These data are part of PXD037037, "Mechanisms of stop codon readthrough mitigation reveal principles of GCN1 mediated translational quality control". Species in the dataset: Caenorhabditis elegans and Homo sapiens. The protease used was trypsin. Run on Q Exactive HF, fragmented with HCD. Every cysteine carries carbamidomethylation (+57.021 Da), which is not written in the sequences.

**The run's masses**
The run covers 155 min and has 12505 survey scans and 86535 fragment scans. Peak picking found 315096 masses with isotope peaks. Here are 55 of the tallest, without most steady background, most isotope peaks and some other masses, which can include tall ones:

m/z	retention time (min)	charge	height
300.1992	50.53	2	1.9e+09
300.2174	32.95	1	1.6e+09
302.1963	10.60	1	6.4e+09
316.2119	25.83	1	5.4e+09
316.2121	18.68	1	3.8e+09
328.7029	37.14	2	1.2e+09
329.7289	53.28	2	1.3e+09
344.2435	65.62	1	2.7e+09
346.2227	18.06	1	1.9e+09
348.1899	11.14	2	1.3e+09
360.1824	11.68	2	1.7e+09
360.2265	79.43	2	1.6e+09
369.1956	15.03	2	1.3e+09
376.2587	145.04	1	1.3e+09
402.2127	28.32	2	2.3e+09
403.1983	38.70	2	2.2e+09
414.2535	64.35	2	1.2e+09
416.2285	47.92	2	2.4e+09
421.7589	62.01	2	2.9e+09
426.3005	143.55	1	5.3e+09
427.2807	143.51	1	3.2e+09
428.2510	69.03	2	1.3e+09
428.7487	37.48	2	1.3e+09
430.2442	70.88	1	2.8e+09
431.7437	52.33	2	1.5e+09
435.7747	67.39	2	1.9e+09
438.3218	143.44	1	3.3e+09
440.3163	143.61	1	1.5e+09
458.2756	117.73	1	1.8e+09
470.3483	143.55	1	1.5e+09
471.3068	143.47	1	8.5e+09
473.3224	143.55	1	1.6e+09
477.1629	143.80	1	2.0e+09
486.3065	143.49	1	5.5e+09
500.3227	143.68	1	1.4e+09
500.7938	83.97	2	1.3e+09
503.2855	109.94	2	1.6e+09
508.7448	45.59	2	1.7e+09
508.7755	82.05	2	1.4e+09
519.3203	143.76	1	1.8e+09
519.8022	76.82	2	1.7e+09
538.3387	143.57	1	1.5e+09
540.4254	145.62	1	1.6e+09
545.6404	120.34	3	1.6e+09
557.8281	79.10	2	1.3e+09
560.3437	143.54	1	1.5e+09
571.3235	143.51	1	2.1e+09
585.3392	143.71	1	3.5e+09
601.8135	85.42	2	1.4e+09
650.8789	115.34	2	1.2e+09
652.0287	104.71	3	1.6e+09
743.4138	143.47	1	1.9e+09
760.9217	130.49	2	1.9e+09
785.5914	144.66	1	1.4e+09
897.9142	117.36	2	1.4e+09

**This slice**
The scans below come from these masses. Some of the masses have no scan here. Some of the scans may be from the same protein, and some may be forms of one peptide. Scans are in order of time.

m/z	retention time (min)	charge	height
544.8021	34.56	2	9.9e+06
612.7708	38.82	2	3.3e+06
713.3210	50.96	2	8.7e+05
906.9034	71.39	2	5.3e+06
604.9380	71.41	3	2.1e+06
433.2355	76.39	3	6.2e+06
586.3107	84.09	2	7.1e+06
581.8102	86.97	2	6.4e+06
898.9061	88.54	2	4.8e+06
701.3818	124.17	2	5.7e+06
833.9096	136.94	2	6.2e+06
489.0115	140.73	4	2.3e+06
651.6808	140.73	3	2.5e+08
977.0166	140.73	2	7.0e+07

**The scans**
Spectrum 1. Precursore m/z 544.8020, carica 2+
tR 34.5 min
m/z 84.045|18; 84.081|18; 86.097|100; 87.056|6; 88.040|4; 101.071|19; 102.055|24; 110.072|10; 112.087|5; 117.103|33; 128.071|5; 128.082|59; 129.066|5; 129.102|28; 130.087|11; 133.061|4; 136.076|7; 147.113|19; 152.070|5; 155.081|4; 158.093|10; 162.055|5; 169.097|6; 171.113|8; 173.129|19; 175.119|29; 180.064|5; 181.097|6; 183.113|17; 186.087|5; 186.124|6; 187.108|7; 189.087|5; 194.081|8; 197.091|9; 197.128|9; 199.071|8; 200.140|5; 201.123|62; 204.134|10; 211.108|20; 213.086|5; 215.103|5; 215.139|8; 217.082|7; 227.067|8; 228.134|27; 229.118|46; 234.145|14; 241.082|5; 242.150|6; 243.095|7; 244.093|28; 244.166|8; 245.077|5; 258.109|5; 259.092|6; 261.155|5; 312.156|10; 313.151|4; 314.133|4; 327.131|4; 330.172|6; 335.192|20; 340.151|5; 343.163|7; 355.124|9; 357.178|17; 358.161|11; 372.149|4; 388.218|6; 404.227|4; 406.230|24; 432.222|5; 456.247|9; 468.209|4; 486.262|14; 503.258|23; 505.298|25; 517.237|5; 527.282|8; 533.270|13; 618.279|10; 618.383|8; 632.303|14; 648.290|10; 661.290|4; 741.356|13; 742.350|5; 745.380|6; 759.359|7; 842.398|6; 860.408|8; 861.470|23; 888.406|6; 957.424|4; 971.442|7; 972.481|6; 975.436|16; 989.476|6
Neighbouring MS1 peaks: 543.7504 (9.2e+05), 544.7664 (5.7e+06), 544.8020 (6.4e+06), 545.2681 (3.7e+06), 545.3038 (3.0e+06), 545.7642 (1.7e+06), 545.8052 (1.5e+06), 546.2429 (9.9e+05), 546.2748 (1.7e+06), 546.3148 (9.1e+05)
Sequence: VQDQIVATSK, probability 0.99
Annotated peaks:
| m/z | ion |
|---|---|
| 86.097 | imm. L/I |
| 129.102 | y1-H2O |
| 228.134 | b2 |
| 505.298 | y5 |
| 406.230 | y4 |
| 861.470 | y8 |
| 335.192 | y3 |
| 211.108 | b2-NH3 |
| 147.113 | y1 |
| 101.071 | imm. Q |
| 84.081 | imm. K-NH3 |
| 84.045 | imm. Q-NH3 |
| 357.178 | int(DQI) |
| 234.145 | y2 |
| 486.262 | y9-H2O²⁺ |
| 130.087 | y1-NH3 |
| 456.247 | int(DQIV) |
| 618.383 | y6 |
| 343.163 | b3 |
| 388.218 | y4-H2O |
| 200.140 | a2 |
| 372.149 | int(QDQ) |
| 88.040 | imm. D |

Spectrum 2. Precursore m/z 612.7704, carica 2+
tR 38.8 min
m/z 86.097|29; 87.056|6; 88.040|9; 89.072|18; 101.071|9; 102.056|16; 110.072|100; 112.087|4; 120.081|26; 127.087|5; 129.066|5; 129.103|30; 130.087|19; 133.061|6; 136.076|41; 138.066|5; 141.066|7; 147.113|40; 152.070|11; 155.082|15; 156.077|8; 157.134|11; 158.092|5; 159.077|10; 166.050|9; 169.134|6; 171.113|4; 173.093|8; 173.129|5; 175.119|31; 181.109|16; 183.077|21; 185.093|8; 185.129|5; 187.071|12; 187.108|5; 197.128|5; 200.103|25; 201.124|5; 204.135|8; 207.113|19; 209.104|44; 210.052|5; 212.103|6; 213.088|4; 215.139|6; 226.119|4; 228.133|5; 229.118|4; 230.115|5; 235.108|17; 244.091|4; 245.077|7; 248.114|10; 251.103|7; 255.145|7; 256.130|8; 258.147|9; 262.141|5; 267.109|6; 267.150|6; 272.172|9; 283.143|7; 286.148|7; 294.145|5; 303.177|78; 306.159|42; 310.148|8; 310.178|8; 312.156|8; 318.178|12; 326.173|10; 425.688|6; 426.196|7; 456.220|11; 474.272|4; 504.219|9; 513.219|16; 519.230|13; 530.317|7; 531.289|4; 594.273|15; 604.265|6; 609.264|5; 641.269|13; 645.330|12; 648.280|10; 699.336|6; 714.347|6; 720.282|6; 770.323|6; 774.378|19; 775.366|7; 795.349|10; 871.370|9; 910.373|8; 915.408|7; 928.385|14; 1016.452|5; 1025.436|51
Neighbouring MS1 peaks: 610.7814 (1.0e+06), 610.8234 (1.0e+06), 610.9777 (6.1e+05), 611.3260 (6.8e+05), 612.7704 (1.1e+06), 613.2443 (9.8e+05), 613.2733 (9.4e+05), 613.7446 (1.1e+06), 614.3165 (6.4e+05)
Sequence: AQPGTEYGDMR, probability 0.99
Annotated peaks:
| m/z | ion |
|---|---|
| 1025.436 | y9 |
| 306.159 | y2 |
| 136.076 | imm. Y |
| 175.119 | y1 |
| 200.103 | b2 |
| 183.077 | b2-NH3 |
| 513.219 | y9²⁺ |
| 102.056 | imm. E |
| 928.385 | y8 |
| 641.269 | y5 |
| 504.219 | y9-H2O²⁺ |
| 871.370 | y7 |
| 101.071 | imm. Q |
| 88.040 | imm. D |
| 910.373 | y8-H2O |
| 256.130 | int(PGT) |
| 283.143 | int(QPG) |
| 770.323 | y6 |
| 158.092 | y1-NH3 |
| 112.087 | imm. R-NH3 |

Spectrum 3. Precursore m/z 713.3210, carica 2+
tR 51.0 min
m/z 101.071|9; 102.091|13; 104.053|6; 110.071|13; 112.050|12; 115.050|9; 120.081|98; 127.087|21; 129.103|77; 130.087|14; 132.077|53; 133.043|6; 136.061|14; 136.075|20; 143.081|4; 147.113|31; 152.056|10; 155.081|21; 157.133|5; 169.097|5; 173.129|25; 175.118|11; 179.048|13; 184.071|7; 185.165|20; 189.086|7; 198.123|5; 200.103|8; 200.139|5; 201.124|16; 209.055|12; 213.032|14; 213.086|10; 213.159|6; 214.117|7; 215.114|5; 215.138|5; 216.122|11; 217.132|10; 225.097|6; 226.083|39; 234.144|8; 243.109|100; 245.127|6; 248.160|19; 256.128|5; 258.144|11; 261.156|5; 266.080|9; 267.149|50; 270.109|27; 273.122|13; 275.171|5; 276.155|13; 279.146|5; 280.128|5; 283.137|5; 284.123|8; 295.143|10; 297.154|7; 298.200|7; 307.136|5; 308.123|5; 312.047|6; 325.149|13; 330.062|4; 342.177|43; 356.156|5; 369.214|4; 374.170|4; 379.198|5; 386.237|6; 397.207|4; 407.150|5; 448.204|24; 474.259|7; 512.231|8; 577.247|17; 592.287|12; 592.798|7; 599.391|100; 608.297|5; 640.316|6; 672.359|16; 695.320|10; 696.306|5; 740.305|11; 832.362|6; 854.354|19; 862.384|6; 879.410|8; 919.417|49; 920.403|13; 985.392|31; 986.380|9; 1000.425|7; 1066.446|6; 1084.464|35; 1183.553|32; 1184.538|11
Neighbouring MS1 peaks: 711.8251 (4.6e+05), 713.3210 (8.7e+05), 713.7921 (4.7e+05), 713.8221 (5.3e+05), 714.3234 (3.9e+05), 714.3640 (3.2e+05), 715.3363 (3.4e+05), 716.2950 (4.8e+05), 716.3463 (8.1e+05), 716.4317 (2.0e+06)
Sequence: NQVVMNYEGDEK, probability 0.99
Annotated peaks:
| m/z | ion |
|---|---|
| 243.109 | b2 |
| 129.103 | y1-H2O |
| 342.177 | b3 |
| 226.083 | b2-NH3 |
| 1084.464 | y9 |
| 985.392 | y8 |
| 147.113 | y1 |
| 448.204 | y4 |
| 136.075 | imm. Y |
| 854.354 | y7 |
| 577.247 | y5 |
| 130.087 | y1-NH3 |
| 276.155 | y2 |
| 325.149 | b3-NH3 |
| 258.144 | y2-H2O |
| 740.305 | y6 |
| 101.071 | imm. Q |
| 832.362 | b7-NH3 |
| 1066.446 | y9-H2O |
| 104.053 | imm. M |
| 225.097 | b2-H2O |
| 215.114 | a2 |

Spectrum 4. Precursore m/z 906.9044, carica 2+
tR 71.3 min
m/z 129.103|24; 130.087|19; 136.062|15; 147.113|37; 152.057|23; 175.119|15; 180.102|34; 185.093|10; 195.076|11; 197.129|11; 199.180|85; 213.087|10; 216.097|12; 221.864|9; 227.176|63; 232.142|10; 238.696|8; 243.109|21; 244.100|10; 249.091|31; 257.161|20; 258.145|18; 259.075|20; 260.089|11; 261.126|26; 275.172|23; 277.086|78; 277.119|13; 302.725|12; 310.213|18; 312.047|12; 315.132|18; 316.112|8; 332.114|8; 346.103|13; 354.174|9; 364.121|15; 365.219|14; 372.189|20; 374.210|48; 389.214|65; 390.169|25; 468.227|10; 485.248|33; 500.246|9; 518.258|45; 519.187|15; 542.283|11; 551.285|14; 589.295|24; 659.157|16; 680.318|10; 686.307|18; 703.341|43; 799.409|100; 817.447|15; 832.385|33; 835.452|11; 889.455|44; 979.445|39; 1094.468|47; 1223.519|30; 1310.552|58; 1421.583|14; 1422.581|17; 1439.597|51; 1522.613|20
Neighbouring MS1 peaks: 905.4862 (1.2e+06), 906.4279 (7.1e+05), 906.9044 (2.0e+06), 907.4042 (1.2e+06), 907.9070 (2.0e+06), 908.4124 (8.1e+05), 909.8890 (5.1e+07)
Sequence: ILM[Oxidation]ESEDFENAENQK, probability 0.99
Annotated peaks:
| m/z | ion |
|---|---|
| 199.180 | a2 |
| 277.086 | int(M[Oxidation]E) |
| 389.214 | y3 |
| 227.176 | b2 |
| 1310.552 | y11 |
| 1439.597 | y12 |
| 374.210 | b3 |
| 1094.468 | y9 |
| 518.258 | y4 |
| 703.341 | y6 |
| 979.445 | y8 |
| 147.113 | y1 |
| 832.385 | y7 |
| 485.248 | b4-H2O |
| 249.091 | int(M[Oxidation]E-CO) |
| 1223.519 | y10 |
| 261.126 | int(LM[Oxidation]) |
| 390.169 | int(LM[Oxidation]E) |
| 129.103 | y1-H2O |
| 589.295 | y5 |
| 275.172 | y2 |
| 243.109 | int(NQ) |
| 372.189 | y3-NH3 |
| 259.075 | int(M[Oxidation]E-H2O) |
| 257.161 | y2-H2O |
| 130.087 | y1-NH3 |
| 310.213 | b3-CH4SO |
| 315.132 | int(ENA) |
| 258.145 | y2-NH3 |
| 686.307 | y6-NH3 |
| 1422.581 | y12-NH3 |
| 1421.583 | y12-H2O |
| 277.119 | int(FE) |
| 500.246 | y4-H2O |

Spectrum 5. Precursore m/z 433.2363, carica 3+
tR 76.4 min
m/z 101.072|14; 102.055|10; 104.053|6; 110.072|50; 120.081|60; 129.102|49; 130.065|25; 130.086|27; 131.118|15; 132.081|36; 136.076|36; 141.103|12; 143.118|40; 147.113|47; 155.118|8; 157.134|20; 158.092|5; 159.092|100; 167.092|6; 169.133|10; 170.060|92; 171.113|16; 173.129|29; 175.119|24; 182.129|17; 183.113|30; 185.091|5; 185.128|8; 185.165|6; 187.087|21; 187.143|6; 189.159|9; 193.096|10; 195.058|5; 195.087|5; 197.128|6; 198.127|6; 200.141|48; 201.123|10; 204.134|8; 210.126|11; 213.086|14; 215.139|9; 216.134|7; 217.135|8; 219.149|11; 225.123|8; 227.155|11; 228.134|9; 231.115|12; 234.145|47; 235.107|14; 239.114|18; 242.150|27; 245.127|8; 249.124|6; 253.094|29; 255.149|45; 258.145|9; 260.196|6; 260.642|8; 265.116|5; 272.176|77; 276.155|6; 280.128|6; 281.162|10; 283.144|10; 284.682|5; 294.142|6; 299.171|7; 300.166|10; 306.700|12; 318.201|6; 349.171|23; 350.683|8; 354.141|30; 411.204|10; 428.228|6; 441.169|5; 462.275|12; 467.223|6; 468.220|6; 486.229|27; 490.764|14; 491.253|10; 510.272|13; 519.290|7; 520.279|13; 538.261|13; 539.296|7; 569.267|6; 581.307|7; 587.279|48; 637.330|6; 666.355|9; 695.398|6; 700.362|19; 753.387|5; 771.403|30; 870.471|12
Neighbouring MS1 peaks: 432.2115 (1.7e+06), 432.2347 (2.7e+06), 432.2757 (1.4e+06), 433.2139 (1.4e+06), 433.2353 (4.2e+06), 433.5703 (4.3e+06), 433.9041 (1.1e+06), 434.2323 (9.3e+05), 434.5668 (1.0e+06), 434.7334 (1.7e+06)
Sequence: WIQVAITHDSK, probability 0.99
Annotated peaks:
| m/z | ion |
|---|---|
| 159.092 | imm. W |
| 272.176 | a2 |
| 110.072 | imm. H |
| 129.102 | y1-H2O |
| 587.279 | y5 |
| 147.113 | y1 |
| 234.145 | y2 |
| 354.141 | int(THD) |
| 771.403 | y7 |
| 130.086 | y1-NH3 |
| 486.229 | y4 |
| 349.171 | y3 |
| 700.362 | y6 |
| 490.764 | y9-H2O²⁺ |
| 101.072 | imm. Q |
| 235.107 | y4-NH3²⁺ |
| 510.272 | b4-NH3 |
| 870.471 | y8 |
| 411.204 | b3-NH3 |
| 300.166 | b2 |
| 491.253 | y9-NH3²⁺ |
| 350.683 | y6²⁺ |
| 216.134 | y2-H2O |
| 299.171 | int(QVA) |
| 581.307 | b5-NH3 |
| 294.142 | y5²⁺ |
| 468.220 | y4-H2O |
| 467.223 | int(ITHD) |
| 428.228 | b3 |
| 569.267 | y5-H2O |
| 753.387 | y7-H2O |
| 441.169 | int(THDS) |

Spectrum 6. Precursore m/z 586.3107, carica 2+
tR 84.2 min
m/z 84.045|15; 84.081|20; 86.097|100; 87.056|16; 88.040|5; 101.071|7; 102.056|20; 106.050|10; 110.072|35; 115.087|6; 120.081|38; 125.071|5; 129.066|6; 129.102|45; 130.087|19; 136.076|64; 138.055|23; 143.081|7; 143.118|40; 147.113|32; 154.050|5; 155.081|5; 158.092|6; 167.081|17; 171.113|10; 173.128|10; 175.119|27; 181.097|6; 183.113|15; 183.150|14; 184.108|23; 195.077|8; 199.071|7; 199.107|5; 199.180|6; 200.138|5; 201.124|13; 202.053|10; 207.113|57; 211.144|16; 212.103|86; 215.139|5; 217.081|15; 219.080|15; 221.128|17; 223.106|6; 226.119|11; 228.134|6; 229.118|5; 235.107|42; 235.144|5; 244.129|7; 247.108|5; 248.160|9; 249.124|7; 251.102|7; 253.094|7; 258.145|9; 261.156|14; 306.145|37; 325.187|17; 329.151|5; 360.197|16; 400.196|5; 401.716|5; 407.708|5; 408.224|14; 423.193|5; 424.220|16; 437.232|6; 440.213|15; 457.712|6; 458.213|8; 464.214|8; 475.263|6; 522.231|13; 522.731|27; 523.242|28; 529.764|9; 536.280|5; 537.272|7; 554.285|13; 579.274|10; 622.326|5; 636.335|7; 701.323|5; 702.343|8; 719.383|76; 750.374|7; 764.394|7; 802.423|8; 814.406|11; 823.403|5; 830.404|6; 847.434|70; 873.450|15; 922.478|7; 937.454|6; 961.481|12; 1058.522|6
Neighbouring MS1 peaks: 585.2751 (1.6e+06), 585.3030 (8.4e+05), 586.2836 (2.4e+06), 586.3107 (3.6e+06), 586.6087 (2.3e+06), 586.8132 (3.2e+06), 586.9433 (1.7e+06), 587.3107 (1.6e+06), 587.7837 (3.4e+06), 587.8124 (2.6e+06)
Sequence: IPNPNIDFNK, probability 0.99
Annotated peaks:
| m/z | ion |
|---|---|
| 86.097 | imm. L/I |
| 847.434 | y7 |
| 129.102 | y1-H2O |
| 120.081 | imm. F |
| 147.113 | y1 |
| 523.242 | y4 |
| 84.081 | imm. K-NH3 |
| 130.087 | y1-NH3 |
| 325.187 | b3 |
| 424.220 | y7²⁺ |
| 87.056 | imm. N |
| 211.144 | b2 |
| 440.213 | int(PNID) |
| 408.224 | y3 |
| 183.150 | a2 |
| 261.156 | y2 |
| 961.481 | y8 |
| 529.764 | y9²⁺ |
| 750.374 | y6 |
| 244.129 | y2-NH3 |
| 764.394 | b7 |
| 636.335 | y5 |
| 1058.522 | y9 |
| 830.404 | y7-NH3 |
| 536.280 | b5 |
| 88.040 | imm. D |
| 701.323 | int(PNIDFN) |

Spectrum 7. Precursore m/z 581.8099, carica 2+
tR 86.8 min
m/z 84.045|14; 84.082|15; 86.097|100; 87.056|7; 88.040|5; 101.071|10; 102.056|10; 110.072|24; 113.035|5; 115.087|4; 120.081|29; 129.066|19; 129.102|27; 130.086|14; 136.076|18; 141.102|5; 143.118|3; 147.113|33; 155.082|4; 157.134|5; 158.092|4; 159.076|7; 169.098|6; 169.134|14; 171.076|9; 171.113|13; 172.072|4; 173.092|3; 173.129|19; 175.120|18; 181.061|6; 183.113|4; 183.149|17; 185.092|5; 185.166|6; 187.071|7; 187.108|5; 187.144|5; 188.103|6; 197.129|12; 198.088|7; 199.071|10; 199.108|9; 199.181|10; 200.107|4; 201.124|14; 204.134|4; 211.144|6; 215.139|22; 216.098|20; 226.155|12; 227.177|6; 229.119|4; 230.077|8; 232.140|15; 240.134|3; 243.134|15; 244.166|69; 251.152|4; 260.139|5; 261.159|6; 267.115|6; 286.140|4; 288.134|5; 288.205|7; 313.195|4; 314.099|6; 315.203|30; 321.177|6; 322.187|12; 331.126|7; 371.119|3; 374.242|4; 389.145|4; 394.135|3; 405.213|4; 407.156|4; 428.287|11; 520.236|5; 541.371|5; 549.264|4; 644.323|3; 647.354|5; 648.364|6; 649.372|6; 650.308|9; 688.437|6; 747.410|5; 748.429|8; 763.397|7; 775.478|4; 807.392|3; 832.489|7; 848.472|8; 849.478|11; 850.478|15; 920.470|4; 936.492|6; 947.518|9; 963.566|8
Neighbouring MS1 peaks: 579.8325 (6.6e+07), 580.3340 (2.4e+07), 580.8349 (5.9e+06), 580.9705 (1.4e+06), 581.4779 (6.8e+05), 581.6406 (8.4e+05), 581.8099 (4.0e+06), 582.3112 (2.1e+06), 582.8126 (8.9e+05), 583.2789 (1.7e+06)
Sequence: TNDGSFILAPK, probability 0.99
Annotated peaks:
| m/z | ion |
|---|---|
| 86.097 | imm. L/I |
| 244.166 | y2 |
| 147.113 | y1 |
| 315.203 | y3 |
| 120.081 | imm. F |
| 129.102 | y1-H2O |
| 216.098 | b2 |
| 84.082 | imm. K-NH3 |
| 130.086 | y1-NH3 |
| 226.155 | y2-H2O |
| 428.287 | y4 |
| 199.071 | b2-NH3 |
| 947.518 | y9 |
| 331.126 | b3 |
| 198.088 | b2-H2O |
| 832.489 | y8 |
| 87.056 | imm. N |
| 188.103 | a2 |
| 314.099 | b3-NH3 |
| 688.437 | y6 |
| 541.371 | y5 |
| 88.040 | imm. D |
| 374.242 | int(FIL) |
| 407.156 | int(DGSF) |
| 405.213 | int(GSFI) |
| 775.478 | y7 |
| 371.119 | b4-NH3 |

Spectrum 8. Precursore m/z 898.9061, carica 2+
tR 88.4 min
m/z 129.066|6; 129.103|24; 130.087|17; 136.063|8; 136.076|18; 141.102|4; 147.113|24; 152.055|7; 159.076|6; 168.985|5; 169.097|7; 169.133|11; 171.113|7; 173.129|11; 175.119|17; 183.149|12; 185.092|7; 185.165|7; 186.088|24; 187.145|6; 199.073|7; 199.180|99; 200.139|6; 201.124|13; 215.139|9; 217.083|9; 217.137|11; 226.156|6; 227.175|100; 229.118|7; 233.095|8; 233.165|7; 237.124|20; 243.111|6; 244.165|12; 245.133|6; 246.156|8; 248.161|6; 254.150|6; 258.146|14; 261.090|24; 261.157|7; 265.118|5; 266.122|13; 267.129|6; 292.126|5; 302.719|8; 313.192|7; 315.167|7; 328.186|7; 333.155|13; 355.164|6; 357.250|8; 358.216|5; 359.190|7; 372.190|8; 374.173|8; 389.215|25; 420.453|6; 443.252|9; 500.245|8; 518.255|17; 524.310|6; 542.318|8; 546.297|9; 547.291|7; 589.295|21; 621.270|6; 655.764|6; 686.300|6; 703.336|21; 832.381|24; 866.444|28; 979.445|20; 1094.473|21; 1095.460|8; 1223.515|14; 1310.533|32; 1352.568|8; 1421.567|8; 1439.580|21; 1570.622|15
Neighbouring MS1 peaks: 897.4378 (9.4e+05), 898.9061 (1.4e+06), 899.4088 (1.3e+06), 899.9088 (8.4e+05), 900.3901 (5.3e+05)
Compared with scan 4, the neutral mass is about 16.00 Da lighter. Shared peaks include that scan's y1, y3, y4, y5, y7, y8, y10 and y12. Moved by the same mass: that scan's b3 to 358.216.
Sequence: ILMESEDFENAENQK, probability 0.99
Annotated peaks:
| m/z | ion |
|---|---|
| 227.175 | b2 |
| 199.180 | a2 |
| 389.215 | y3 |
| 147.113 | y1 |
| 186.088 | int(NA) |
| 261.090 | int(ME) |
| 832.381 | y7 |
| 129.103 | y1-H2O |
| 703.336 | b6 |
| 589.295 | y5 |
| 1094.473 | b9 |
| 1439.580 | y12 |
| 979.445 | y8 |
| 130.087 | y1-NH3 |
| 518.255 | y4 |
| 1570.622 | y13 |
| 1223.515 | y10 |
| 258.146 | y2-NH3 |
| 217.137 | int(LM-CO) |
| 217.083 | int(ES) |
| 233.095 | int(ME-CO) |
| 1421.567 | y12-H2O |
| 374.173 | int(LME) |
| 500.245 | y4-H2O |
| 372.190 | y3-NH3 |
| 199.073 | int(ES-H2O) |
| 245.133 | int(LM) |
| 243.111 | int(NQ) |
| 358.216 | b3 |

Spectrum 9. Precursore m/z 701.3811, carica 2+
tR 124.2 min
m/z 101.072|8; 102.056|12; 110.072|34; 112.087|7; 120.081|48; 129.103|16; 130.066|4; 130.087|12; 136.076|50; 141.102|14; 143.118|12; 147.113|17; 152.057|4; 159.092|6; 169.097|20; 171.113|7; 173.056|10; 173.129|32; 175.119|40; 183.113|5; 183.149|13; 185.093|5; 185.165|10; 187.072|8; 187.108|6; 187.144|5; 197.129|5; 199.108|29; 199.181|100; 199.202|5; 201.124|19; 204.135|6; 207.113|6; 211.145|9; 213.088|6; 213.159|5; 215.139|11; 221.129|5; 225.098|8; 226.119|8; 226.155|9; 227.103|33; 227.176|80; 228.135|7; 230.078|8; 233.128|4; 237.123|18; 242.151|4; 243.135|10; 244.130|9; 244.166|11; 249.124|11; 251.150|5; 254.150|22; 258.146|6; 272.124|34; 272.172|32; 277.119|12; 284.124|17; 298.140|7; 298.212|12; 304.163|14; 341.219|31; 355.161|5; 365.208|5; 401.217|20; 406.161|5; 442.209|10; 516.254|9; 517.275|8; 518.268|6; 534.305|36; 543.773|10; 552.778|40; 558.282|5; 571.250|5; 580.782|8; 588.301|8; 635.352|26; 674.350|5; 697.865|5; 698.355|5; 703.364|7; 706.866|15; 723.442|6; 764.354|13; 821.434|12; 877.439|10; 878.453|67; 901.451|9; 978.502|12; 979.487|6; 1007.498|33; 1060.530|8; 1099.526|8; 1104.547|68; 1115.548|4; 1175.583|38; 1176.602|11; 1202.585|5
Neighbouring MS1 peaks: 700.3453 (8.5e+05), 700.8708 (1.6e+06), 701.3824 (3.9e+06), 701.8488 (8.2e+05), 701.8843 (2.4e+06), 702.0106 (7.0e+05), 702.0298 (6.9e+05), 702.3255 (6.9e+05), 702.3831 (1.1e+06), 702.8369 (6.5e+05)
Sequence: IIAPEGWTPYVR, probability 0.99
Annotated peaks:
| m/z | ion |
|---|---|
| 199.181 | a2 |
| 227.176 | b2 |
| 1104.547 | y9 |
| 878.453 | y7 |
| 136.076 | imm. Y |
| 175.119 | y1 |
| 552.778 | y9²⁺ |
| 1175.583 | y10 |
| 534.305 | y4 |
| 227.103 | int(PE) |
| 1007.498 | y8 |
| 199.108 | int(TP) |
| 635.352 | y5 |
| 169.097 | int(AP) |
| 284.124 | int(PEG) |
| 141.102 | int(AP-CO) |
| 102.056 | imm. E |
| 298.212 | b3 |
| 821.434 | y6 |
| 442.209 | int(GWTP) |
| 543.773 | y9-H2O²⁺ |
| 517.275 | y4-NH3 |
| 588.301 | y10²⁺ |
| 187.072 | int(EG) |
| 298.140 | int(APE) |
| 171.113 | int(TP-CO) |
| 112.087 | imm. R-NH3 |
| 159.092 | imm. W |
| 355.161 | int(APEG) |
| 571.250 | int(PEGWT) |

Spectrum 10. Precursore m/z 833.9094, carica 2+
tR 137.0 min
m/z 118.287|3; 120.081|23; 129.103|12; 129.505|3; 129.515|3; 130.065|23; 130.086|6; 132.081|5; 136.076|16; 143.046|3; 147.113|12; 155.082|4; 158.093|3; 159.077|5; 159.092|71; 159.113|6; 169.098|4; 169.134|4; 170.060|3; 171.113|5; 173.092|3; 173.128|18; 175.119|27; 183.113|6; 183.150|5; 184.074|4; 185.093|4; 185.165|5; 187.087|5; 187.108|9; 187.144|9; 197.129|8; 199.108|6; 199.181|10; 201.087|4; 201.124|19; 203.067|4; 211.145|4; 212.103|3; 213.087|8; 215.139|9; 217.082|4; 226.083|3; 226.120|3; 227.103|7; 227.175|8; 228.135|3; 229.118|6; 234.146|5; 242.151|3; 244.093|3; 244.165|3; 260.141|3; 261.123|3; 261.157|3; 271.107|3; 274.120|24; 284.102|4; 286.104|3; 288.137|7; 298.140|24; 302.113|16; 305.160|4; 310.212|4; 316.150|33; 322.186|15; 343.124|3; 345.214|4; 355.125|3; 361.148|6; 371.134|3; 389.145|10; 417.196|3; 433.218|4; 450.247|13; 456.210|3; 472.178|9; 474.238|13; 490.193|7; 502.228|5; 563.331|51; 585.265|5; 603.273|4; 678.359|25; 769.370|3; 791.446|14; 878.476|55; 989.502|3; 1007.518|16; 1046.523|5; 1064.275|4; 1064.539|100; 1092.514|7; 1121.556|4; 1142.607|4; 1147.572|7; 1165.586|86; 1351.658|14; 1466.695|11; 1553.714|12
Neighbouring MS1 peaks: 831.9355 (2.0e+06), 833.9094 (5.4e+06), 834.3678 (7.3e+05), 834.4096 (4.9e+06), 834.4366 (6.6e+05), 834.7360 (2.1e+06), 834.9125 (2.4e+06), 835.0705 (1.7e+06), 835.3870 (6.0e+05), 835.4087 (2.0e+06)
Sequence: ISDWTGESIDLQFR, probability 0.99
Annotated peaks:
| m/z | ion |
|---|---|
| 1064.539 | y9 |
| 1165.586 | y10 |
| 159.092 | imm. W |
| 878.476 | y7 |
| 563.331 | y4 |
| 316.150 | b3 |
| 175.119 | y1 |
| 678.359 | y5 |
| 274.120 | int(DW-CO) |
| 298.140 | b3-H2O |
| 120.081 | imm. F |
| 201.124 | b2 |
| 173.128 | a2 |
| 302.113 | int(DW) |
| 1007.518 | y8 |
| 322.186 | y2 |
| 1351.658 | y11 |
| 791.446 | y6 |
| 474.238 | a4 |
| 450.247 | y3 |
| 1553.714 | y13 |
| 1466.695 | y12 |
| 389.145 | int(SDW) |
| 1147.572 | y10-H2O |
| 490.193 | int(SDWT) |
| 183.113 | b2-H2O |
| 229.118 | int(ID) |
| 1046.523 | y9-H2O |
| 585.265 | b5-H2O |
| 159.077 | int(TG) |
| 502.228 | b4 |
| 203.067 | int(SD) |
| 603.273 | b5 |
| 433.218 | y3-NH3 |
| 305.160 | y2-NH3 |
| 217.082 | int(ES) |
| 158.093 | y1-NH3 |
| 989.502 | y8-H2O |
| 242.151 | int(LQ) |
| 371.134 | int(SDW-H2O) |

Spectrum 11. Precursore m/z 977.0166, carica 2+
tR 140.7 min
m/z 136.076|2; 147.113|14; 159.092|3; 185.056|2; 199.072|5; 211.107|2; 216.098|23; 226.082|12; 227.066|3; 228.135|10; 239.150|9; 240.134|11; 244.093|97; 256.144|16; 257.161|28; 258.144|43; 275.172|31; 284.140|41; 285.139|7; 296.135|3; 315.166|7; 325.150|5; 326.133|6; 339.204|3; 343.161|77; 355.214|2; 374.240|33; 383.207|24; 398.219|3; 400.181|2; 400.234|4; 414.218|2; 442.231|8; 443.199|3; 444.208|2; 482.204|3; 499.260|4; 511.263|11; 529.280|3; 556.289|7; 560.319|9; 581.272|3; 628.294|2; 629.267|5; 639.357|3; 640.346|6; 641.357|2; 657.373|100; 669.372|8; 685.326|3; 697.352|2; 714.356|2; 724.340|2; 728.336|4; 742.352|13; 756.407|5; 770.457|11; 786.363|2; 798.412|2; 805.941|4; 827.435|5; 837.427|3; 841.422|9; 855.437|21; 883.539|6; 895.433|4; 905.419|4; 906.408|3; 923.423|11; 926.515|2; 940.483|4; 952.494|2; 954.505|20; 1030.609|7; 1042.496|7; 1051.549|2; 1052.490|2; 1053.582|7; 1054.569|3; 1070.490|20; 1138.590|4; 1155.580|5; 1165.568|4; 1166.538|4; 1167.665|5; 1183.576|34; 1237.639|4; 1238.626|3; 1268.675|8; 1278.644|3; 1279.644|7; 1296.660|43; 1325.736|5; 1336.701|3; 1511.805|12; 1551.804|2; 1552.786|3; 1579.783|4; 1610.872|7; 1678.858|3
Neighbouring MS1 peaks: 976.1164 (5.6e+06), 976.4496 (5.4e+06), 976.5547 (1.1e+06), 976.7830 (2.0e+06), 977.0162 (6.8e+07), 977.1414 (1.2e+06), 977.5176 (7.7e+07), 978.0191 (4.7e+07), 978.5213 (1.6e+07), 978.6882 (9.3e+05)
Sequence: NEVVGEGTHFLIPWVQK, probability 0.99
Annotated peaks:
| m/z | ion |
|---|---|
| 657.373 | y5 |
| 244.093 | b2 |
| 343.161 | b3 |
| 1296.660 | b12 |
| 258.144 | y2-NH3 |
| 284.140 | int(PW) |
| 1183.576 | b11 |
| 374.240 | y3 |
| 275.172 | y2 |
| 257.161 | y2-H2O |
| 383.207 | int(PWV) |
| 216.098 | a2 |
| 1070.490 | b10 |
| 256.144 | int(PW-CO) |
| 147.113 | y1 |
| 226.082 | b2-H2O |
| 1511.805 | y13 |
| 770.457 | y6 |
| 923.423 | b9 |
| 228.135 | int(VQ) |
| 560.319 | y4 |
| 442.231 | b4 |
| 1042.496 | a10 |
| 1030.609 | y8 |
| 1279.644 | b12-NH3 |
| 1610.872 | y14 |
| 315.166 | a3 |
| 883.539 | y7 |
| 640.346 | y5-NH3 |
| 326.133 | b3-NH3 |
| 756.407 | y13²⁺ |
| 1167.665 | y9 |
| 325.150 | b3-H2O |
| 1155.580 | a11 |
| 1325.736 | y11 |
| 895.433 | a9 |
| 1166.538 | b11-NH3 |
| 905.419 | b9-H2O |
| 1579.783 | b14 |
| 805.941 | y14²⁺ |
| 1165.568 | b11-H2O |
| 1278.644 | b12-H2O |
| 296.135 | int(GTH) |
| 1678.858 | b15 |
| 398.219 | int(HFL) |
| 159.092 | imm. W |
| 227.066 | b2-NH3 |
| 1052.490 | b10-H2O |
| 628.294 | b6 |
| 786.363 | b8 |
| 1551.804 | a14 |

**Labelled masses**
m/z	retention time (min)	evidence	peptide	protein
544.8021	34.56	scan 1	VQDQIVATSK	srr-4
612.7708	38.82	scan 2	AQPGTEYGDMR	itx-1
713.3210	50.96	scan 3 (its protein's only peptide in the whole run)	NQVVMNYEGDEK	Solute carrier organic anion transporter family member (O62421) (rests on one peptide)
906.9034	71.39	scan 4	ILM[Oxidation]ESEDFENAENQK	srr-4
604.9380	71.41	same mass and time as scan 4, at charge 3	ILM[Oxidation]ESEDFENAENQK	srr-4
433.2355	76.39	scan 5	WIQVAITHDSK	itx-1
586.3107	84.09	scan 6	IPNPNIDFNK	itx-1
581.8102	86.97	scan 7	TNDGSFILAPK	itx-1
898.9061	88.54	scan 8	ILMESEDFENAENQK	srr-4
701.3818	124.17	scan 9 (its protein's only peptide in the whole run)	IIAPEGWTPYVR	clec-123 (rests on one peptide)
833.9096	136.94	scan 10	ISDWTGESIDLQFR	itx-1
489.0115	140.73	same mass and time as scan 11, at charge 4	NEVVGEGTHFLIPWVQK	phb-1
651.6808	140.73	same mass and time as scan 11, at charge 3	NEVVGEGTHFLIPWVQK	phb-1
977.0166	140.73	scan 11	NEVVGEGTHFLIPWVQK	phb-1

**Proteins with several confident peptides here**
- Scans 1, 4 and 8: 2 peptides of Serpentine Receptor, class R (srr-4, O44618). These scans cover residues 317-341 of its 403 residues.
- Scans 2, 5, 6, 7 and 10: 5 peptides of InTestinal NeureXin-like (itx-1, A0A078BS63). These scans cover residues 716-729, 977-998, 1063-1073 and 1499-1508 of its 1642 residues.